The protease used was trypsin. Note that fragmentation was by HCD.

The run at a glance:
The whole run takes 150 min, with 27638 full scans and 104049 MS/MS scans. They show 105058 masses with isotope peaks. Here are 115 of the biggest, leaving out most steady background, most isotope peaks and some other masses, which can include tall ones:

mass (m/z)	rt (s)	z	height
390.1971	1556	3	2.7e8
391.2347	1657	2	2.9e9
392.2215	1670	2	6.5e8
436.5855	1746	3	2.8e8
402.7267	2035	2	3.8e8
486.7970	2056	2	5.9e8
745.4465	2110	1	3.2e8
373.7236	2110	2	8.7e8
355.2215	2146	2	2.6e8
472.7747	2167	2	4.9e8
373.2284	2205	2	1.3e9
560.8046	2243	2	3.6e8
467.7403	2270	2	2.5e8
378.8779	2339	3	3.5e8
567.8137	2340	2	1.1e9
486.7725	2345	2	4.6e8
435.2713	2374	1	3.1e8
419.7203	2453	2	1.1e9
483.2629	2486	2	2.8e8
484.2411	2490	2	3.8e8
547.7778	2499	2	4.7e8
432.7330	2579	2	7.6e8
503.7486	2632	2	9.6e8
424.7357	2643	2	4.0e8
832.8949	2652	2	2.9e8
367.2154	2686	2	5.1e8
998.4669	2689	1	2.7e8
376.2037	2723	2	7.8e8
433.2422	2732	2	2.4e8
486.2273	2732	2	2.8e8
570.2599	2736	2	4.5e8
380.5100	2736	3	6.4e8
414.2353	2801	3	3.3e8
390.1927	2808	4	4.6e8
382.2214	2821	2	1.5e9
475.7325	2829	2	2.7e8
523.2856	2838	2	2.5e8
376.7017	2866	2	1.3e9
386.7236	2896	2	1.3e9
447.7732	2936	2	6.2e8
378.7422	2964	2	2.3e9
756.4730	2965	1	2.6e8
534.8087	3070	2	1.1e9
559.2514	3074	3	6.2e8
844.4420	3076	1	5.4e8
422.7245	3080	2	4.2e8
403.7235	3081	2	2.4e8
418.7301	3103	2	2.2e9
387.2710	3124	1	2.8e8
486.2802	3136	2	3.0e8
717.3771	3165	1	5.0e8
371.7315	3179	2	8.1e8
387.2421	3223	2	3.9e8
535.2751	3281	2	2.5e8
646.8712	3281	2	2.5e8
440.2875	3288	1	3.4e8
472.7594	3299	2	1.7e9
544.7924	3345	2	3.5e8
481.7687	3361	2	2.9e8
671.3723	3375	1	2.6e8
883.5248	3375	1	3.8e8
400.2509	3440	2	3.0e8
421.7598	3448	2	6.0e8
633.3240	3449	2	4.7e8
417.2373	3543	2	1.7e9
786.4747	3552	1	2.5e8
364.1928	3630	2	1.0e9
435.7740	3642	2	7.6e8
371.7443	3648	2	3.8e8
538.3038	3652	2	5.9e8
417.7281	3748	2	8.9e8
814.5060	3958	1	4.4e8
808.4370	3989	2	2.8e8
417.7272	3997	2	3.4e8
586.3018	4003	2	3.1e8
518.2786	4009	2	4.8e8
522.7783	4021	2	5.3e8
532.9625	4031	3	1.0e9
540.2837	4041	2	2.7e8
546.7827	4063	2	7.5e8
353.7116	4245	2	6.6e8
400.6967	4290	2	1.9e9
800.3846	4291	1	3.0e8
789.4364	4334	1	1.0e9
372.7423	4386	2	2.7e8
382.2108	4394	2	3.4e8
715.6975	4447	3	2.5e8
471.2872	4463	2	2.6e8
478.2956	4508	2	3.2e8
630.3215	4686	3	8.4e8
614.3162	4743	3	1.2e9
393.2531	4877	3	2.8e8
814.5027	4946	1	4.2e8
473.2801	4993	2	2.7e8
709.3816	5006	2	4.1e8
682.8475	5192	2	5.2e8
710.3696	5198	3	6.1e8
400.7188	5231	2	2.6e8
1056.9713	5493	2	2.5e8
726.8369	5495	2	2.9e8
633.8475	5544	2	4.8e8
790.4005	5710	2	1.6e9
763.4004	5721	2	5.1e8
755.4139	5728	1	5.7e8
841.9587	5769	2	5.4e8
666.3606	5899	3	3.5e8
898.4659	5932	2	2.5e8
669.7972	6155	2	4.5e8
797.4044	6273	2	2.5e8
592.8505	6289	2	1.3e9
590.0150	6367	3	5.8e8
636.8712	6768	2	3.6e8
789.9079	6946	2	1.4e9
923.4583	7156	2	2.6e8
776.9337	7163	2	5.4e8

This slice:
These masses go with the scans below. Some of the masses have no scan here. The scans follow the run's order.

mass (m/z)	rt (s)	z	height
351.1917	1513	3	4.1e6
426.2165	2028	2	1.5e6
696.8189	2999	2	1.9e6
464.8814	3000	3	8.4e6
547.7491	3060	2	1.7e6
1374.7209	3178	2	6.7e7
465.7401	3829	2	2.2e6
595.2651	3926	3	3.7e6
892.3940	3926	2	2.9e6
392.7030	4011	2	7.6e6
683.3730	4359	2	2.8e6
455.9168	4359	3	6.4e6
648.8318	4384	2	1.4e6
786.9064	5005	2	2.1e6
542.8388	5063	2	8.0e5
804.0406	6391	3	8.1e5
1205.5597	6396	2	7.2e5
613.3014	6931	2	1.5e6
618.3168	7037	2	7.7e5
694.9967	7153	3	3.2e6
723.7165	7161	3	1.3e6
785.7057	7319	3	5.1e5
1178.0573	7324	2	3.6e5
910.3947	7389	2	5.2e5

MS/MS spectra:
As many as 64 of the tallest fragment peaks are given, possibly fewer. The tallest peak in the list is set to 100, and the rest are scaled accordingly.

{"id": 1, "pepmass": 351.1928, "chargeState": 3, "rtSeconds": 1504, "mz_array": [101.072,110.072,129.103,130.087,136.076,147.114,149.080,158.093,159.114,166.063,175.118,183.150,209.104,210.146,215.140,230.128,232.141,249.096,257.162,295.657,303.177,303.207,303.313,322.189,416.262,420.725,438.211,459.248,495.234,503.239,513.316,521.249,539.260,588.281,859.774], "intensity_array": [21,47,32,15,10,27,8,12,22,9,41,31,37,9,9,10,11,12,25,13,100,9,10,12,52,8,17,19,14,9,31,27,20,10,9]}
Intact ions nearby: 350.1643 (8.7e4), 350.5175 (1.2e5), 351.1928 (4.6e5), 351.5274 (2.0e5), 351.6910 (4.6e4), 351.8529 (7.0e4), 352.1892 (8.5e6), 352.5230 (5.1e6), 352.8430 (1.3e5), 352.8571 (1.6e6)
Matched peaks:
- imm. H, 110.072
- y1-NH3, 158.093
- y1, 175.118
- b2, 209.104
- y2, 232.141
- y5++, 257.162
- y3, 303.177
- y4, 416.262
- b5, 438.211
- y5, 513.316
- b6-H2O, 521.249
- b6, 539.260
Leading candidate: AHTGATPIAGR
ID confidence: 0.99

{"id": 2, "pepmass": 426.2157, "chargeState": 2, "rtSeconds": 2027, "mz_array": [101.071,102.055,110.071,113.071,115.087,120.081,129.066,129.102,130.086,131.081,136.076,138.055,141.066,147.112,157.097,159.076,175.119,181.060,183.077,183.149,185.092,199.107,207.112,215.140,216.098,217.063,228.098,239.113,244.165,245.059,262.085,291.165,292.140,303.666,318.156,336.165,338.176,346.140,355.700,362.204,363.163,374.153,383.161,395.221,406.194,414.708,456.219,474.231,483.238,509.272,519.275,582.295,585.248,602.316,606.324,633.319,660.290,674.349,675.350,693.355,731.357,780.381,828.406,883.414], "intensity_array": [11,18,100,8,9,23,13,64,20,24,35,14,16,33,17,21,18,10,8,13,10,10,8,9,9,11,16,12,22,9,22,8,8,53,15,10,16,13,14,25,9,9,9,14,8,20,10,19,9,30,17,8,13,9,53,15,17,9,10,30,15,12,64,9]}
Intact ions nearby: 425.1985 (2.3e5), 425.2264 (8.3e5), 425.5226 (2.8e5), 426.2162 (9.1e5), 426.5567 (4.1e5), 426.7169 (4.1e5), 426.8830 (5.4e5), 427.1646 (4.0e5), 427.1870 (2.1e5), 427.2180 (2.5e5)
Matched peaks:
- imm. Q, 101.071
- imm. F, 120.081
- y1-H2O, 129.102
- y1-NH3, 130.086
- a2, 131.081
- b2-H2O, 141.066
- y1, 147.112
- b2, 159.076
- b3-H2O, 228.098
- y5++, 303.666
- y6-H2O++, 338.176
- y3, 362.204
- internal FSQ, 363.163
- y4, 509.272
- y5, 606.324
- y6-H2O, 675.350
- y6, 693.355
- y7, 780.381
Leading candidate: ASSPFSQK
ID confidence: 0.99

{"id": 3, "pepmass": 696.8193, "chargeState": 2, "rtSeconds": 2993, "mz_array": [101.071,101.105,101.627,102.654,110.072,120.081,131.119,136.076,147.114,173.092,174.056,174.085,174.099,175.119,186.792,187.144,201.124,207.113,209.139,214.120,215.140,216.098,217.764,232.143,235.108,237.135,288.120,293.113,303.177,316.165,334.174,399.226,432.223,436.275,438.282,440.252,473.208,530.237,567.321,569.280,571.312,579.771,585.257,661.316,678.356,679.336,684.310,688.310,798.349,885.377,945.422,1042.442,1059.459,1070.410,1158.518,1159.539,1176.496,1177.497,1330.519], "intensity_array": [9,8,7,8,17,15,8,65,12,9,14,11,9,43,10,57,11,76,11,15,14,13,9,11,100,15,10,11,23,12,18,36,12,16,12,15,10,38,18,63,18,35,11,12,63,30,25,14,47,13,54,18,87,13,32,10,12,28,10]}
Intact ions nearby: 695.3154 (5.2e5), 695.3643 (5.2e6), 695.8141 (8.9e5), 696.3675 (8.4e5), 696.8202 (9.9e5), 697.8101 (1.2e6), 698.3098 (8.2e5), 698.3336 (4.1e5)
Matched peaks:
- imm. H, 110.072
- imm. F, 120.081
- imm. Y, 136.076
- y1, 175.119
- a2, 207.113
- internal VN, 214.120
- y2, 232.143
- b2, 235.108
- y3, 303.177
- b3-H2O, 316.165
- b3, 334.174
- y4, 432.223
- y8++, 473.208
- y9++, 530.237
- y5, 569.280
- y10++, 579.771
- y6, 684.310
- parent-NH3++, 688.310
- y7, 798.349
- y8, 945.422
- y9-NH3, 1042.442
- y9, 1059.459
- y10, 1158.518
Leading candidate: AYVNFNDHEAGR
ID confidence: 0.99

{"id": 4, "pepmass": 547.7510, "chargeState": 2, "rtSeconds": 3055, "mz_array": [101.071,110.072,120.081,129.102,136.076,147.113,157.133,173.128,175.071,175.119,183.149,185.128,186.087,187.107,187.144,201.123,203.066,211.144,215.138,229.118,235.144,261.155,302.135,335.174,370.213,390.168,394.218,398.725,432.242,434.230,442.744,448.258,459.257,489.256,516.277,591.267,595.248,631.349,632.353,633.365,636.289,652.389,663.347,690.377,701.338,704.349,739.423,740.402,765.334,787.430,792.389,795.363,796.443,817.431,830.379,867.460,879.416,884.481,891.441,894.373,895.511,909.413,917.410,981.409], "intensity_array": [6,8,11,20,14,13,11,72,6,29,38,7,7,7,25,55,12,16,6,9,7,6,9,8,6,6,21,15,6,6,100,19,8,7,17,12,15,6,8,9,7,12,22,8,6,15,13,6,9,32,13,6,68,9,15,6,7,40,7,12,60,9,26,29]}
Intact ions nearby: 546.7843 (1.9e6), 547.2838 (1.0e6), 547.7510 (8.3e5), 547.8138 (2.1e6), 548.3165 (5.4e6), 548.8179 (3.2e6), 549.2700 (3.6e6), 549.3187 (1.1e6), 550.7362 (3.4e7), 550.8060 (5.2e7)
Matched peaks:
- imm. Q, 101.071
- a2, 173.128
- y1, 175.119
- b2, 201.123
- y3, 489.256
- y4, 636.289
- y5-CH4SO, 701.338
- y5, 765.334
- y6-CH4SO, 830.379
- y6, 894.373
- y7-CH4SO, 917.410
- y7, 981.409
Leading candidate: ISEEM[+15.9949]WQR
ID confidence: 0.99

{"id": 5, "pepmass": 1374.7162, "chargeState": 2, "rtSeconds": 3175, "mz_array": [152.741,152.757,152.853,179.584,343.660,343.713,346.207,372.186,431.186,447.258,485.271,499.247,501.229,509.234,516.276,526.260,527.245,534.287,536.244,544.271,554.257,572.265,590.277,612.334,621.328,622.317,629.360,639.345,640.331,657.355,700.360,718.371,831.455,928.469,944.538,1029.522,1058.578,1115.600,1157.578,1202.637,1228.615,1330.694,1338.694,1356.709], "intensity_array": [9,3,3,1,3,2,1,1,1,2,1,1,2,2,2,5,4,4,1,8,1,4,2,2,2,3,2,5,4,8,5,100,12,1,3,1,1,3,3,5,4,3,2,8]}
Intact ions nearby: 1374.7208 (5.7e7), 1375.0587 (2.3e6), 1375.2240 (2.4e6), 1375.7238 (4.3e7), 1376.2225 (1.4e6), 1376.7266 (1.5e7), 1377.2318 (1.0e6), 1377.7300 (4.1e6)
Matched peaks: none made
Leading candidate: unknown

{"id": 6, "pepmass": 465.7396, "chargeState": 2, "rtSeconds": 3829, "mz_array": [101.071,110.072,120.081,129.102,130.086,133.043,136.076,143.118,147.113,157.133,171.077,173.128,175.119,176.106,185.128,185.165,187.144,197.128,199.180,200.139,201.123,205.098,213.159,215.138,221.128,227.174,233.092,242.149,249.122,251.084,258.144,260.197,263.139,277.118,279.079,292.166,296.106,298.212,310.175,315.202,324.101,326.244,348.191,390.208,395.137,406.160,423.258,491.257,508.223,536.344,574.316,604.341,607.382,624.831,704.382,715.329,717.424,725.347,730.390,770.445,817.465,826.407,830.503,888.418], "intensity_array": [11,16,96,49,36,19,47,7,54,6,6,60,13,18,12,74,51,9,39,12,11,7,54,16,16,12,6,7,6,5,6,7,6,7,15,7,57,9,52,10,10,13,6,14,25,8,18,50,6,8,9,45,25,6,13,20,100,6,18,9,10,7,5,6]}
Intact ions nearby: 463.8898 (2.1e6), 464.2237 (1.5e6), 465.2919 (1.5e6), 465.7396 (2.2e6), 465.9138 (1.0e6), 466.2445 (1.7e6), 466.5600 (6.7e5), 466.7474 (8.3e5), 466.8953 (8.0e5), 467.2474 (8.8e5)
Matched peaks:
- y1-H2O, 129.102
- y1-NH3, 130.086
- a1, 133.043
- imm. Y, 136.076
- y1, 147.113
- y2-H2O, 292.166
- a2, 296.106
- internal AII, 298.212
- y2, 310.175
- b2, 324.101
- internal YAI, 348.191
- b3, 395.137
- y3, 423.258
- b4, 508.223
- y4, 536.344
- y5, 607.382
- y6, 770.445
Leading candidate: C[+57.0215]YAIIYK
ID confidence: 0.99
Probably co-isolated: VILITGASR, charge 2, m/z 465.29; its peaks: y1 175.119, b2 213.159, b3 326.244, y4 390.208, y5 491.257, y6 604.341, y7 717.424, y8 830.503

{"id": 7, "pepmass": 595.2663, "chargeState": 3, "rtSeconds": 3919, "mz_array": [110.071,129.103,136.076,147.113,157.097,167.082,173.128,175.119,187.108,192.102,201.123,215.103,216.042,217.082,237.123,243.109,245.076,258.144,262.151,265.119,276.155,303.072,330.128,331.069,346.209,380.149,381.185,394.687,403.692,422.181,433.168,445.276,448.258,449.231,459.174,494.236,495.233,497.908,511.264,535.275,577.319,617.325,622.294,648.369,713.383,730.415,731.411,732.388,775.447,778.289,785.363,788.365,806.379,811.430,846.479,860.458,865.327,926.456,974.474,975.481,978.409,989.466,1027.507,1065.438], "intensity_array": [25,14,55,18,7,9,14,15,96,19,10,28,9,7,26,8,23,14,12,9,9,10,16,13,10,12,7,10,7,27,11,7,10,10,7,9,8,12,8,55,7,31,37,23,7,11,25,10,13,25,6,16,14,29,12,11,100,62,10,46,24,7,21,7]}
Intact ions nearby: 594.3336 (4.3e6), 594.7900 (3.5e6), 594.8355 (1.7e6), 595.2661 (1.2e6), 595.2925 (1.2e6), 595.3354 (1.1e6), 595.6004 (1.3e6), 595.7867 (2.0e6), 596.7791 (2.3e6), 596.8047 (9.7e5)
Matched peaks:
- imm. H, 110.071
- imm. Y, 136.076
- y1, 175.119
- imm. Y(ph), 216.042
- y2, 262.151
- b7-H2O++, 394.687
- b7++, 403.692
- y3, 422.181
- y6++, 433.168
- b4, 494.236
- b9-NH3++, 495.233
- b5, 622.294
- y5, 778.289
- b7-H2O, 788.365
- b7, 806.379
- y6, 865.327
- y7, 978.409
- b9-NH3, 989.466
- y8, 1065.438
Leading candidate: LEHNQPSISY[+79.9663]IC[+57.0215]SR
ID confidence: 0.99

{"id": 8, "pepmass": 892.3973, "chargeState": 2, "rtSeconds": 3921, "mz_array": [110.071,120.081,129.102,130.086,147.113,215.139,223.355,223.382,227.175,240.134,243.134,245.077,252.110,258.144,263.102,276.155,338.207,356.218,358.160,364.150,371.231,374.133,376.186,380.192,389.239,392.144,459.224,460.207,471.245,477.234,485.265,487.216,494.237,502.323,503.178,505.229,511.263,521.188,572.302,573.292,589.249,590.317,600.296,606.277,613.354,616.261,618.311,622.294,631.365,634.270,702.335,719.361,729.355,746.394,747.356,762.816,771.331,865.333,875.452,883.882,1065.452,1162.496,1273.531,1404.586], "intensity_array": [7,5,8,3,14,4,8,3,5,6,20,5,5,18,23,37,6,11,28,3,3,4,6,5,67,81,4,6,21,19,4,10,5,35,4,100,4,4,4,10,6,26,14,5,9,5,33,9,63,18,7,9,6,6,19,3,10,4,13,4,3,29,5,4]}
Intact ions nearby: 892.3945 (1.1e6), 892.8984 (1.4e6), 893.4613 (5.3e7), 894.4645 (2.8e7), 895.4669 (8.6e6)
The same neutral mass as scan 7, in a different charge state and at about the same time. The peaks in common include scan 7's b4, b5, y6 and y8.
Matched peaks:
- imm. H, 110.071
- a2, 215.139
- b2, 243.134
- b3, 380.192
- b4, 494.237
- b10-H2O++, 616.261
- b5, 622.294
- y12-NH3++, 762.816
- y12++, 771.331
- y6, 865.333
- parent-NH3++, 883.882
- y8, 1065.452
- y9, 1162.496
- y10-NH3, 1273.531
- y11, 1404.586
Leading candidate: LEHNQPSISY[+79.9663]IC[+57.0215]SR
ID confidence: 0.60
Runners-up: something unlisted (confidence 0.40)

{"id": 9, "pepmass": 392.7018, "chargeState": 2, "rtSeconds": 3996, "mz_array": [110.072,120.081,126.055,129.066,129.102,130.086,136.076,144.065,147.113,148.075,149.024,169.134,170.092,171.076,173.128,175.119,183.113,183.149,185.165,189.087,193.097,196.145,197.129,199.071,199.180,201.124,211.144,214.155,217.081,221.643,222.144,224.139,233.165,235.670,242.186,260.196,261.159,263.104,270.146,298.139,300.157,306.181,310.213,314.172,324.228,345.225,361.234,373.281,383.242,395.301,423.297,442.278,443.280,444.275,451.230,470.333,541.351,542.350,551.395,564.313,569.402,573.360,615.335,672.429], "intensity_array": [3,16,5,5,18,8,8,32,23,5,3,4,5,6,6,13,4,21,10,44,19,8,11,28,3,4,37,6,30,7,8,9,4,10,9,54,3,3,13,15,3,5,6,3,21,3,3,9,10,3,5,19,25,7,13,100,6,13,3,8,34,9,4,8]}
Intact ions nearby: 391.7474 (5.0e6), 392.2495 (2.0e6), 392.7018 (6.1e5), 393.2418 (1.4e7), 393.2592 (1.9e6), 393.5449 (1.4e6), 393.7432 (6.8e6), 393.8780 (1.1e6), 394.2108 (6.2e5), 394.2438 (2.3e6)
Matched peaks: none made
Leading candidate: no confident match

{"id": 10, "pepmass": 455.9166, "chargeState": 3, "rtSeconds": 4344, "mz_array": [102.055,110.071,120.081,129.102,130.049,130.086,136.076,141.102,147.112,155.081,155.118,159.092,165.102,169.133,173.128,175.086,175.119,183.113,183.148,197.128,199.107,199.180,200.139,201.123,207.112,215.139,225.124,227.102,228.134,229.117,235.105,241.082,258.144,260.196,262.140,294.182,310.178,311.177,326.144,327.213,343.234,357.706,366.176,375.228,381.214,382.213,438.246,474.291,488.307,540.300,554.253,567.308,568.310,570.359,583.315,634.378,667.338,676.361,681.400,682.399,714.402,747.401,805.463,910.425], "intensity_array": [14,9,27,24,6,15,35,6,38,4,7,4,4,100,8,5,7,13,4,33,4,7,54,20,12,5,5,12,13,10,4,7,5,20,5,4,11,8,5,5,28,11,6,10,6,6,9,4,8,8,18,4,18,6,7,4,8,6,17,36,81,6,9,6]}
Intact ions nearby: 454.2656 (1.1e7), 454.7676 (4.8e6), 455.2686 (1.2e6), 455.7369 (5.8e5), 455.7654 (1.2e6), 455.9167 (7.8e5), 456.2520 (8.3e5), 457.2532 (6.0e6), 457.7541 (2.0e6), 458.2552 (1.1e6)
Matched peaks:
- imm. E, 102.055
- imm. H, 110.071
- y1-H2O, 129.102
- y1-NH3, 130.086
- y1, 147.112
- b3, 326.144
- y3, 343.234
- b5, 554.253
- y5, 570.359
- b6, 667.338
- b8, 910.425
Leading candidate: STHLDLENIPVK
ID confidence: 0.99

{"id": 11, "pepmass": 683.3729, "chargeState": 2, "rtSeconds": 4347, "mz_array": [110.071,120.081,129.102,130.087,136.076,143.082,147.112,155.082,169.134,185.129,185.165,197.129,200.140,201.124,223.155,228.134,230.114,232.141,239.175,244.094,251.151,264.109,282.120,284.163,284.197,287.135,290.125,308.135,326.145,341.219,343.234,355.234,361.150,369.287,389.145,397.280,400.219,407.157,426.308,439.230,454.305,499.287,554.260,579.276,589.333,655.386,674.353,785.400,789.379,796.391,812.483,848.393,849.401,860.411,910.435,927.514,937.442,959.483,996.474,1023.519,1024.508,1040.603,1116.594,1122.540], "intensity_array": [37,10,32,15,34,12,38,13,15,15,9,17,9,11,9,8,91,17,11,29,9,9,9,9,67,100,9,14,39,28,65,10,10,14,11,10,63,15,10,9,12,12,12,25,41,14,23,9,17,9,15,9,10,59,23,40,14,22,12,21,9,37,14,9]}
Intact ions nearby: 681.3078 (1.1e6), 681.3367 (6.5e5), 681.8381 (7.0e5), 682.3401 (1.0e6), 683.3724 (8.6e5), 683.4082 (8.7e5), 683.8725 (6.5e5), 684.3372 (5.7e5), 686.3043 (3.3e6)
The same neutral mass as scan 10, in a different charge state and at about the same time. Shared peaks include scan 10's b3, b5, b8, y1 and y3.
Matched peaks:
- imm. H, 110.071
- y1-H2O, 129.102
- y1-NH3, 130.087
- y1, 147.112
- b3-H2O, 308.135
- b3, 326.145
- y3, 343.234
- b4, 439.230
- b5, 554.260
- y10++, 589.333
- b7, 796.391
- y7, 812.483
- b8, 910.435
- y8, 927.514
- b9, 1023.519
- y9, 1040.603
Leading candidate: STHLDLENIPVK
ID confidence: 0.99

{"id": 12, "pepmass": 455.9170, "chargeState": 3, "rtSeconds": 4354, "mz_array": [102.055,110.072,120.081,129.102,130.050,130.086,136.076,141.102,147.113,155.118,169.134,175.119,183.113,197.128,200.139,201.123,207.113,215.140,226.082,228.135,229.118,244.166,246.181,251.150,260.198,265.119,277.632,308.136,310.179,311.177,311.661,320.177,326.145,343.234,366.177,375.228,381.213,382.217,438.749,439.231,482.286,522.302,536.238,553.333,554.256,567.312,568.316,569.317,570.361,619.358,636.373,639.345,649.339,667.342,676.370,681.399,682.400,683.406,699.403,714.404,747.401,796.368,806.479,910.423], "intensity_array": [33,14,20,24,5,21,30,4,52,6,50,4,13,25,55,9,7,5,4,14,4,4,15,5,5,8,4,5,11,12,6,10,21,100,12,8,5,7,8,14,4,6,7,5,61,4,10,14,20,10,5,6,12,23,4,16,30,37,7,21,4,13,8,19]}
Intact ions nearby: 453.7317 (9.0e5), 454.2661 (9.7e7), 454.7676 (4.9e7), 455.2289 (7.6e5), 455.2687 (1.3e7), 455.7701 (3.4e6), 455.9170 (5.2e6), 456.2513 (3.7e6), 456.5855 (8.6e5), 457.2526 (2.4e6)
Same precursor as scan 10 and at about the same time. Shared peaks include that scan's b3, b5, b6, b8, y1, y3 and y5.
Matched peaks:
- imm. E, 102.055
- imm. H, 110.072
- y1-H2O, 129.102
- y1-NH3, 130.086
- y1, 147.113
- internal PV-CO, 169.134
- internal PV, 197.128
- internal NI-CO, 200.139
- internal LD-CO, 201.123
- internal NI, 228.135
- internal LD, 229.118
- y2, 246.181
- internal HL, 251.150
- b5++, 277.632
- b3-H2O, 308.136
- b3, 326.145
- y3, 343.234
- internal HLD, 366.177
- b4, 439.231
- y5-NH3, 553.333
- b5, 554.256
- y5, 570.361
- a6, 639.345
- b6, 667.342
- y6-H2O, 681.399
- y6, 699.403
- b8, 910.423
Leading candidate: STHLDLENIPVK
ID confidence: 0.99

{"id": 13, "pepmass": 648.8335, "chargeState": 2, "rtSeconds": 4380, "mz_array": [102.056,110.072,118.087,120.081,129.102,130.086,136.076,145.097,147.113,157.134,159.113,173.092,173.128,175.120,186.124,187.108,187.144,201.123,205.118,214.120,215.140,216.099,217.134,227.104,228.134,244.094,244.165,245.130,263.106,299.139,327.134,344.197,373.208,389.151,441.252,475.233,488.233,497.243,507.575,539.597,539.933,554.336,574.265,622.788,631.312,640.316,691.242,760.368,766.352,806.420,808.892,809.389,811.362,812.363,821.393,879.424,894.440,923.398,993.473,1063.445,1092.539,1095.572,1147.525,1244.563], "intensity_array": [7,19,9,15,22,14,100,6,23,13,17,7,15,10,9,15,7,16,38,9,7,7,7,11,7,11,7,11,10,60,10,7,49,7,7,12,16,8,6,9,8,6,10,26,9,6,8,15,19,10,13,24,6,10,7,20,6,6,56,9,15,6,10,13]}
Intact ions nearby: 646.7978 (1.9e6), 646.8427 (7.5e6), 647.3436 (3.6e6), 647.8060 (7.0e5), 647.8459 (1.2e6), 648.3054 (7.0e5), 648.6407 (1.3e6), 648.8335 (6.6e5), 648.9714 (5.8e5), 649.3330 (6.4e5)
Matched peaks:
- imm. H, 110.072
- y1, 118.087
- a2, 145.097
- b2, 173.092
- y2-H2O, 187.108
- y2, 205.118
- b4-H2O, 327.134
- b11-H2O++, 488.233
- b11++, 497.243
- parent-NH3++, 640.316
- b9, 766.352
- b10, 879.424
- b11, 993.473
- b12, 1092.539
Leading candidate: ATDGGAHGVINVSV
ID confidence: 0.80
Runners-up: something unlisted (confidence 0.20)

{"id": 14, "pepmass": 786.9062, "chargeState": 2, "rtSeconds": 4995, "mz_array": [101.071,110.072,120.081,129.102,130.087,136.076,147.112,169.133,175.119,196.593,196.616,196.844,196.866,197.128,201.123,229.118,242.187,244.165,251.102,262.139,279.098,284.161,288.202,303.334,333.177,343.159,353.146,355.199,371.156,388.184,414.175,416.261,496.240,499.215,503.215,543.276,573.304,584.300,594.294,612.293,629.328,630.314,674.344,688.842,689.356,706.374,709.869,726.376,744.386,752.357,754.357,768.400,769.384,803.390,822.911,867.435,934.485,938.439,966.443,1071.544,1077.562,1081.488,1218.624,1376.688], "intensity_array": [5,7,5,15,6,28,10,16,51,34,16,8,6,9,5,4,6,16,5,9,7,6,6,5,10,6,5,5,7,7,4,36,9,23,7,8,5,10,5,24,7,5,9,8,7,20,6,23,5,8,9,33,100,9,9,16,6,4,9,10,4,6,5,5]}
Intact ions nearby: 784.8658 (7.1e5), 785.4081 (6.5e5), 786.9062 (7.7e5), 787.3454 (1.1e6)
Matched peaks: none made
Leading candidate: no reliable match

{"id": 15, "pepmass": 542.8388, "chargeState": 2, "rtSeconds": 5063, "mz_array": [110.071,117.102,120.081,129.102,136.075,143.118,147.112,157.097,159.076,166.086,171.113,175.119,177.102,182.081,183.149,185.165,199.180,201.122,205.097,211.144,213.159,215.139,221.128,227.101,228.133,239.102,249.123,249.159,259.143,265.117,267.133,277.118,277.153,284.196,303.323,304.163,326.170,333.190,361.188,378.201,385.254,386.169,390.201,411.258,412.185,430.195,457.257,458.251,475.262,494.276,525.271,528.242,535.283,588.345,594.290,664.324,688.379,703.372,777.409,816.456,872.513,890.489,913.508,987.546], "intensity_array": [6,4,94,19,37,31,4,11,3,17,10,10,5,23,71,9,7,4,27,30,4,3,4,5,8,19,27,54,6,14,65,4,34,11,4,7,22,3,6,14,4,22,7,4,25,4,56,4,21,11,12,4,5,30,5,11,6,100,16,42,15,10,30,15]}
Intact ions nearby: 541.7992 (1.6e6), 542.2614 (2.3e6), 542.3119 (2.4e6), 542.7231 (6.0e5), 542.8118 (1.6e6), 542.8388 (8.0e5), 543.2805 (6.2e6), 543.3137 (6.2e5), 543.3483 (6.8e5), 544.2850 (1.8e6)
Matched peaks:
- y1, 175.119
- a2, 185.165
- b2, 213.159
- y3, 385.254
- y8, 872.513
Leading candidate: VLSTSLVPIR
ID confidence: 0.45
Runners-up: something unlisted (confidence 0.55)

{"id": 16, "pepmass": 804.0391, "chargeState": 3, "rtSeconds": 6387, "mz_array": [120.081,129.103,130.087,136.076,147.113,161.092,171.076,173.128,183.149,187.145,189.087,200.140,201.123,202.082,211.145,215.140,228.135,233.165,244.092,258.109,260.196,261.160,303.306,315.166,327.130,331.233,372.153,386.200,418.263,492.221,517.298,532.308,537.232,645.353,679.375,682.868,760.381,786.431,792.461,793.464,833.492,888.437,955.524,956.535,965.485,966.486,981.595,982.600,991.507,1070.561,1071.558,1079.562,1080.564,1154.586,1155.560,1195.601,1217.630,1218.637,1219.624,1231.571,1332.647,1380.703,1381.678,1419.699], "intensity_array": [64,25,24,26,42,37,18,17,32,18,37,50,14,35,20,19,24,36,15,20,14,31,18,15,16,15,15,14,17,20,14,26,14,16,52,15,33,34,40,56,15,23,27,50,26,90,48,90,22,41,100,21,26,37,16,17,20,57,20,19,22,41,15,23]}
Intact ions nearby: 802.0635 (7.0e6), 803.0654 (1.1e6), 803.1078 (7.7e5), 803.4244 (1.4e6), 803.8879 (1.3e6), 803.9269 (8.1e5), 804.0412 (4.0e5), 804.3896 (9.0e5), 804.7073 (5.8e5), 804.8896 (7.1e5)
Matched peaks:
- imm. F, 120.081
- y1-H2O, 129.103
- y1-NH3, 130.087
- y1, 147.113
- a2, 233.165
- b2, 261.160
- y3-H2O, 386.200
- y4, 517.298
- y5, 645.353
- y6, 760.381
- y7, 888.437
- y10, 1231.571
Leading candidate: FLNMENETTVDDLQDQLQEK
ID confidence: 0.90

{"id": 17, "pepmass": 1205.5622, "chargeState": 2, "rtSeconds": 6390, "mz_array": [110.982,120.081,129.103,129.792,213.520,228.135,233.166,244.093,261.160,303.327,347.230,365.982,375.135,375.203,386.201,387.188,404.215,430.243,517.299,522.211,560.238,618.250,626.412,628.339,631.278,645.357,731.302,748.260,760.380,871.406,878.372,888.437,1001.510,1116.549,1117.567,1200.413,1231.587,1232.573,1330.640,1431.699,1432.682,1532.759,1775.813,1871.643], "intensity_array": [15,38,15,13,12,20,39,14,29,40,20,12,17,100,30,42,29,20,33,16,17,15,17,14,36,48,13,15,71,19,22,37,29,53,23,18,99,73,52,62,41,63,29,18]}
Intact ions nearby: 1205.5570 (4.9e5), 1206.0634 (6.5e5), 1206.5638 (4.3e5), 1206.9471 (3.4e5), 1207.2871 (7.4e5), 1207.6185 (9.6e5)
The same neutral mass as scan 16, at another charge and at about the same time. Shared peaks include that scan's b2, y4, y5, y6, y7 and y10.
Matched peaks:
- imm. F, 120.081
- y1-H2O, 129.103
- internal LN, 228.135
- a2, 233.166
- internal EN, 244.093
- b2, 261.160
- internal NME, 375.135
- b3, 375.203
- y3-H2O, 386.201
- y3-NH3, 387.188
- y3, 404.215
- y4, 517.299
- b5-NH3, 618.250
- y5-NH3, 628.339
- y5, 645.357
- y6, 760.380
- y7-NH3, 871.406
- b7, 878.372
- y7, 888.437
- y8, 1001.510
- y9, 1116.549
- y10, 1231.587
- y11, 1330.640
- y12, 1431.699
- y13, 1532.759
- y15, 1775.813
Leading candidate: FLNMENETTVDDLQDQLQEK
ID confidence: 0.99

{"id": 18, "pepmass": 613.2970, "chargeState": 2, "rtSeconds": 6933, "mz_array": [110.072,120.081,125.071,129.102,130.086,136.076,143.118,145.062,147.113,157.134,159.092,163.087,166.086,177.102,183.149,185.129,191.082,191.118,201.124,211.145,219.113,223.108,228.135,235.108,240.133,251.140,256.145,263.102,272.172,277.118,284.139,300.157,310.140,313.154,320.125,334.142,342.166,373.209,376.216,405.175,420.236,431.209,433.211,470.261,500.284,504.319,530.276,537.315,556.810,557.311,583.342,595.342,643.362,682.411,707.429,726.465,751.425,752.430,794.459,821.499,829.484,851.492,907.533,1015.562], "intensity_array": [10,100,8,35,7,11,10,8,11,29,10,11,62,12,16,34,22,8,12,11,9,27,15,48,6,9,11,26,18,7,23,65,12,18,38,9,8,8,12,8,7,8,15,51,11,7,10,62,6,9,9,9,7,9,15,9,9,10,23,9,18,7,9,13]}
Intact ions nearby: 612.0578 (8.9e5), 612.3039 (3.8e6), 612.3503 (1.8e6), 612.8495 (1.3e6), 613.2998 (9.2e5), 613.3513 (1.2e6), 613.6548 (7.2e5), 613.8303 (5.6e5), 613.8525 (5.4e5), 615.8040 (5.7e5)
Matched peaks:
- imm. F, 120.081
- y1, 166.086
- a2, 191.118
- b2, 219.113
- y2, 223.108
- y3, 310.140
- b3, 334.142
- b4, 405.175
Leading candidate: FADAVNNALSGF
ID confidence: 0.80
Runners-up: something unlisted (confidence 0.20)

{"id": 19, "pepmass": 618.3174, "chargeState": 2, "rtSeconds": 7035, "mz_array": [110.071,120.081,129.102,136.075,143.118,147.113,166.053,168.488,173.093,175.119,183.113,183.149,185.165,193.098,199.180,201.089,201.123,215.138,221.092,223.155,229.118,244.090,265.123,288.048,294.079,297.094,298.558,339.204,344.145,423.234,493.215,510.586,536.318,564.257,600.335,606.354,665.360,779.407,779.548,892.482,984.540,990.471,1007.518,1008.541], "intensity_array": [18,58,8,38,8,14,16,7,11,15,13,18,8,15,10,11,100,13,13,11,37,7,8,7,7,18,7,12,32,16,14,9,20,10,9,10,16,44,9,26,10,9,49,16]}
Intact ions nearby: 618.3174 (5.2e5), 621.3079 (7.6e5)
Matched peaks:
- imm. F, 120.081
- y1, 175.119
- a2, 201.123
- b2, 229.118
- b3, 344.145
- y3, 423.234
- y4, 536.318
- y5, 665.360
- y6, 779.407
- y7, 892.482
- y8, 1007.518
Leading candidate: DLDLNEIFTR
ID confidence: 0.99

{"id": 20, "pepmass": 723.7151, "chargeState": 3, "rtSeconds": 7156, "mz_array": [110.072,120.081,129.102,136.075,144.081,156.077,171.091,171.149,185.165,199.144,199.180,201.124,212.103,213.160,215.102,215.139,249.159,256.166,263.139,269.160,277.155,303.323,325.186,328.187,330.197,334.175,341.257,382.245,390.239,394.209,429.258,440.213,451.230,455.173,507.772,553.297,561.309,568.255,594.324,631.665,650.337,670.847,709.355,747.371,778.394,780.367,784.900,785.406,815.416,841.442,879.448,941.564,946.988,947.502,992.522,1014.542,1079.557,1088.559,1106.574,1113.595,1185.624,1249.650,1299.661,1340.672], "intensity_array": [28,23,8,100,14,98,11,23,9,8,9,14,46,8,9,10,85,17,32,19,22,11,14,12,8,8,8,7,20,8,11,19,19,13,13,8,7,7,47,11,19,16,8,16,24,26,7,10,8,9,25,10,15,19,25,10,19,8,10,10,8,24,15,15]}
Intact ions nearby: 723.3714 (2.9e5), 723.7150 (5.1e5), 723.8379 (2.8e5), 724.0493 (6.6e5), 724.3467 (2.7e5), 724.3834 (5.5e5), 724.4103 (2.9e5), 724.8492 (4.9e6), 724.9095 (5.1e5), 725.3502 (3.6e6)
Matched peaks:
- imm. H, 110.072
- imm. Y, 136.075
- y1, 156.077
- internal LV-CO, 185.165
- internal PN, 212.103
- internal LV, 213.160
- a2, 249.159
- y2, 269.160
- b2, 277.155
- internal LPN, 325.186
- y3, 382.245
- internal PNID, 440.213
- internal PNIDL, 553.297
- internal PHNLV, 561.309
- y5, 594.324
- y17+++, 631.665
- y12++, 670.847
- y6, 709.355
- y14++, 784.900
- y14++ 13C, 785.406
- y15++, 841.442
- y8, 879.448
- y17++, 946.988
- y9, 992.522
- y10-H2O, 1088.559
- y10, 1106.574
- y12, 1340.672
Leading candidate: YLPNIDLPHNLVADPDLLH
ID confidence: 0.99

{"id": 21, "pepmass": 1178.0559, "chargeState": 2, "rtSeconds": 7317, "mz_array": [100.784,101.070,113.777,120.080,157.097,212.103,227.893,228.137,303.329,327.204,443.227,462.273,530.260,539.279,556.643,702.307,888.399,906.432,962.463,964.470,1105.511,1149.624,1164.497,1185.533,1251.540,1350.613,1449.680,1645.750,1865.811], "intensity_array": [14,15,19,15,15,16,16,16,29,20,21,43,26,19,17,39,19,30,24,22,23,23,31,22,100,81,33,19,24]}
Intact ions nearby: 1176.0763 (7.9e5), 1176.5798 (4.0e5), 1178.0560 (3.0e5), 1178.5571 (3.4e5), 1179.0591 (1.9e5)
Matched peaks:
- imm. F, 120.080
- b2, 157.097
- b4, 327.204
- y4, 443.227
- y5, 530.260
- y7, 702.307
- b9-H2O, 888.399
- b9, 906.432
- y9, 962.463
- y11, 1164.497
- y12, 1251.540
- y13, 1350.613
- y14, 1449.680
- y18, 1865.811
Leading candidate: GVLGYTEDAVVSSDFLGDSHSSI
ID confidence: 0.99

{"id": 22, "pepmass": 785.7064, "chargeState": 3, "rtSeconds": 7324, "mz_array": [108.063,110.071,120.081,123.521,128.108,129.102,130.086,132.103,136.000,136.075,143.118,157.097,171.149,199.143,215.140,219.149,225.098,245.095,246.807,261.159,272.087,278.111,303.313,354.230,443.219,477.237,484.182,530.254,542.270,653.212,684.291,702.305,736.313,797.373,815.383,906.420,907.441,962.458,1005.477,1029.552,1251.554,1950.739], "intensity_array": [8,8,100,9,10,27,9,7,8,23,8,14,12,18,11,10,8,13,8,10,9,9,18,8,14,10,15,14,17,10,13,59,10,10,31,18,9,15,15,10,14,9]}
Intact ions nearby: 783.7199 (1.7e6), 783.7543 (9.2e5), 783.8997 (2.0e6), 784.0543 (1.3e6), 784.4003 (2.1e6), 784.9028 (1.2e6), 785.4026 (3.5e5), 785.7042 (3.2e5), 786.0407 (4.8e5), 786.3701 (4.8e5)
Same neutral mass as scan 21, in a different charge state and at about the same time. The peaks in common include that scan's b2, b9, y4, y5, y7, y9 and y12.
Matched peaks:
- imm. H, 110.071
- imm. F, 120.081
- a2, 129.102
- y1, 132.103
- imm. Y, 136.075
- b2, 157.097
- internal VV-CO, 171.149
- internal VV, 199.143
- internal SH, 225.098
- internal FL, 261.159
- y4, 443.219
- y5, 530.254
- y7-H2O, 684.291
- y7, 702.305
- y8-H2O, 797.373
- y8, 815.383
- b9, 906.420
- y9, 962.458
- b10, 1005.477
- y12, 1251.554
Leading candidate: GVLGYTEDAVVSSDFLGDSHSSI
ID confidence: 0.90

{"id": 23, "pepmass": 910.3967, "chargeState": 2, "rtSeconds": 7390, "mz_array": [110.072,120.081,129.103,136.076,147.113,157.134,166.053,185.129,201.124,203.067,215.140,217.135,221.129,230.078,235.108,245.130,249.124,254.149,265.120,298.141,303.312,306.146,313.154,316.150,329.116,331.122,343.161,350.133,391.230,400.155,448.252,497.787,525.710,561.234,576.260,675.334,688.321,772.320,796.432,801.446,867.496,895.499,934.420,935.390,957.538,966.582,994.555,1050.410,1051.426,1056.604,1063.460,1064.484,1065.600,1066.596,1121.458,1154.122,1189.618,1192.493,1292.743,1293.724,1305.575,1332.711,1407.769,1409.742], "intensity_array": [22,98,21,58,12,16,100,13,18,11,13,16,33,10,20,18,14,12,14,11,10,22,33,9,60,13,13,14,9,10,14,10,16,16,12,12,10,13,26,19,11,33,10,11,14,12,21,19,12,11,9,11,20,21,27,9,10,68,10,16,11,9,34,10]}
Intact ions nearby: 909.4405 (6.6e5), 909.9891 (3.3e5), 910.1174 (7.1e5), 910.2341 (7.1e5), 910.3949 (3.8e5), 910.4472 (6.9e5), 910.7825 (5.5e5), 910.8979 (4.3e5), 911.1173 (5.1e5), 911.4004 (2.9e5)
Matched peaks:
- imm. H, 110.072
- imm. F, 120.081
- imm. Y, 136.076
- internal ISD-H2O, 298.141
- y2, 313.154
- internal ISD, 316.150
- internal ADY, 350.133
- b9++, 525.710
- b10++, 561.234
- b7, 772.320
- b8, 935.390
- b9, 1050.410
- b10, 1121.458
- b11, 1192.493
- b12, 1305.575
Leading candidate: AFEHTADYDAAISDFF
ID confidence: 0.85
Runners-up: something unlisted (confidence 0.15)

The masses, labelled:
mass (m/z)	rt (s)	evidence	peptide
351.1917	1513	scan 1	AHTGATPIAGR
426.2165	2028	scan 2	ASSPFSQK
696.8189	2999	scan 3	AYVNFNDHEAGR
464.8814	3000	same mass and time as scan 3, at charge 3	AYVNFNDHEAGR
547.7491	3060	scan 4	ISEEM[+15.9949]WQR
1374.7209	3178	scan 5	unknown
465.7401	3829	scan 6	C[+57.0215]YAIIYK
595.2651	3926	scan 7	LEHNQPSISY[+79.9663]IC[+57.0215]SR
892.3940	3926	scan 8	LEHNQPSISY[+79.9663]IC[+57.0215]SR (uncertain)
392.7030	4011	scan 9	unknown
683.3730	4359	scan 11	STHLDLENIPVK
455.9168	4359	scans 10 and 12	STHLDLENIPVK
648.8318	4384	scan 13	ATDGGAHGVINVSV (uncertain)
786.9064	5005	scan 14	unknown
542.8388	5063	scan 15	VLSTSLVPIR (only a guess)
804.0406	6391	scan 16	FLNMENETTVDDLQDQLQEK
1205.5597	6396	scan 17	FLNMENETTVDDLQDQLQEK
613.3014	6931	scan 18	FADAVNNALSGF (uncertain)
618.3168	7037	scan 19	DLDLNEIFTR
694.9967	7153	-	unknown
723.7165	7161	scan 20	YLPNIDLPHNLVADPDLLH
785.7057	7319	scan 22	GVLGYTEDAVVSSDFLGDSHSSI
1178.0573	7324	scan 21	GVLGYTEDAVVSSDFLGDSHSSI
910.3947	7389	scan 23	AFEHTADYDAAISDFF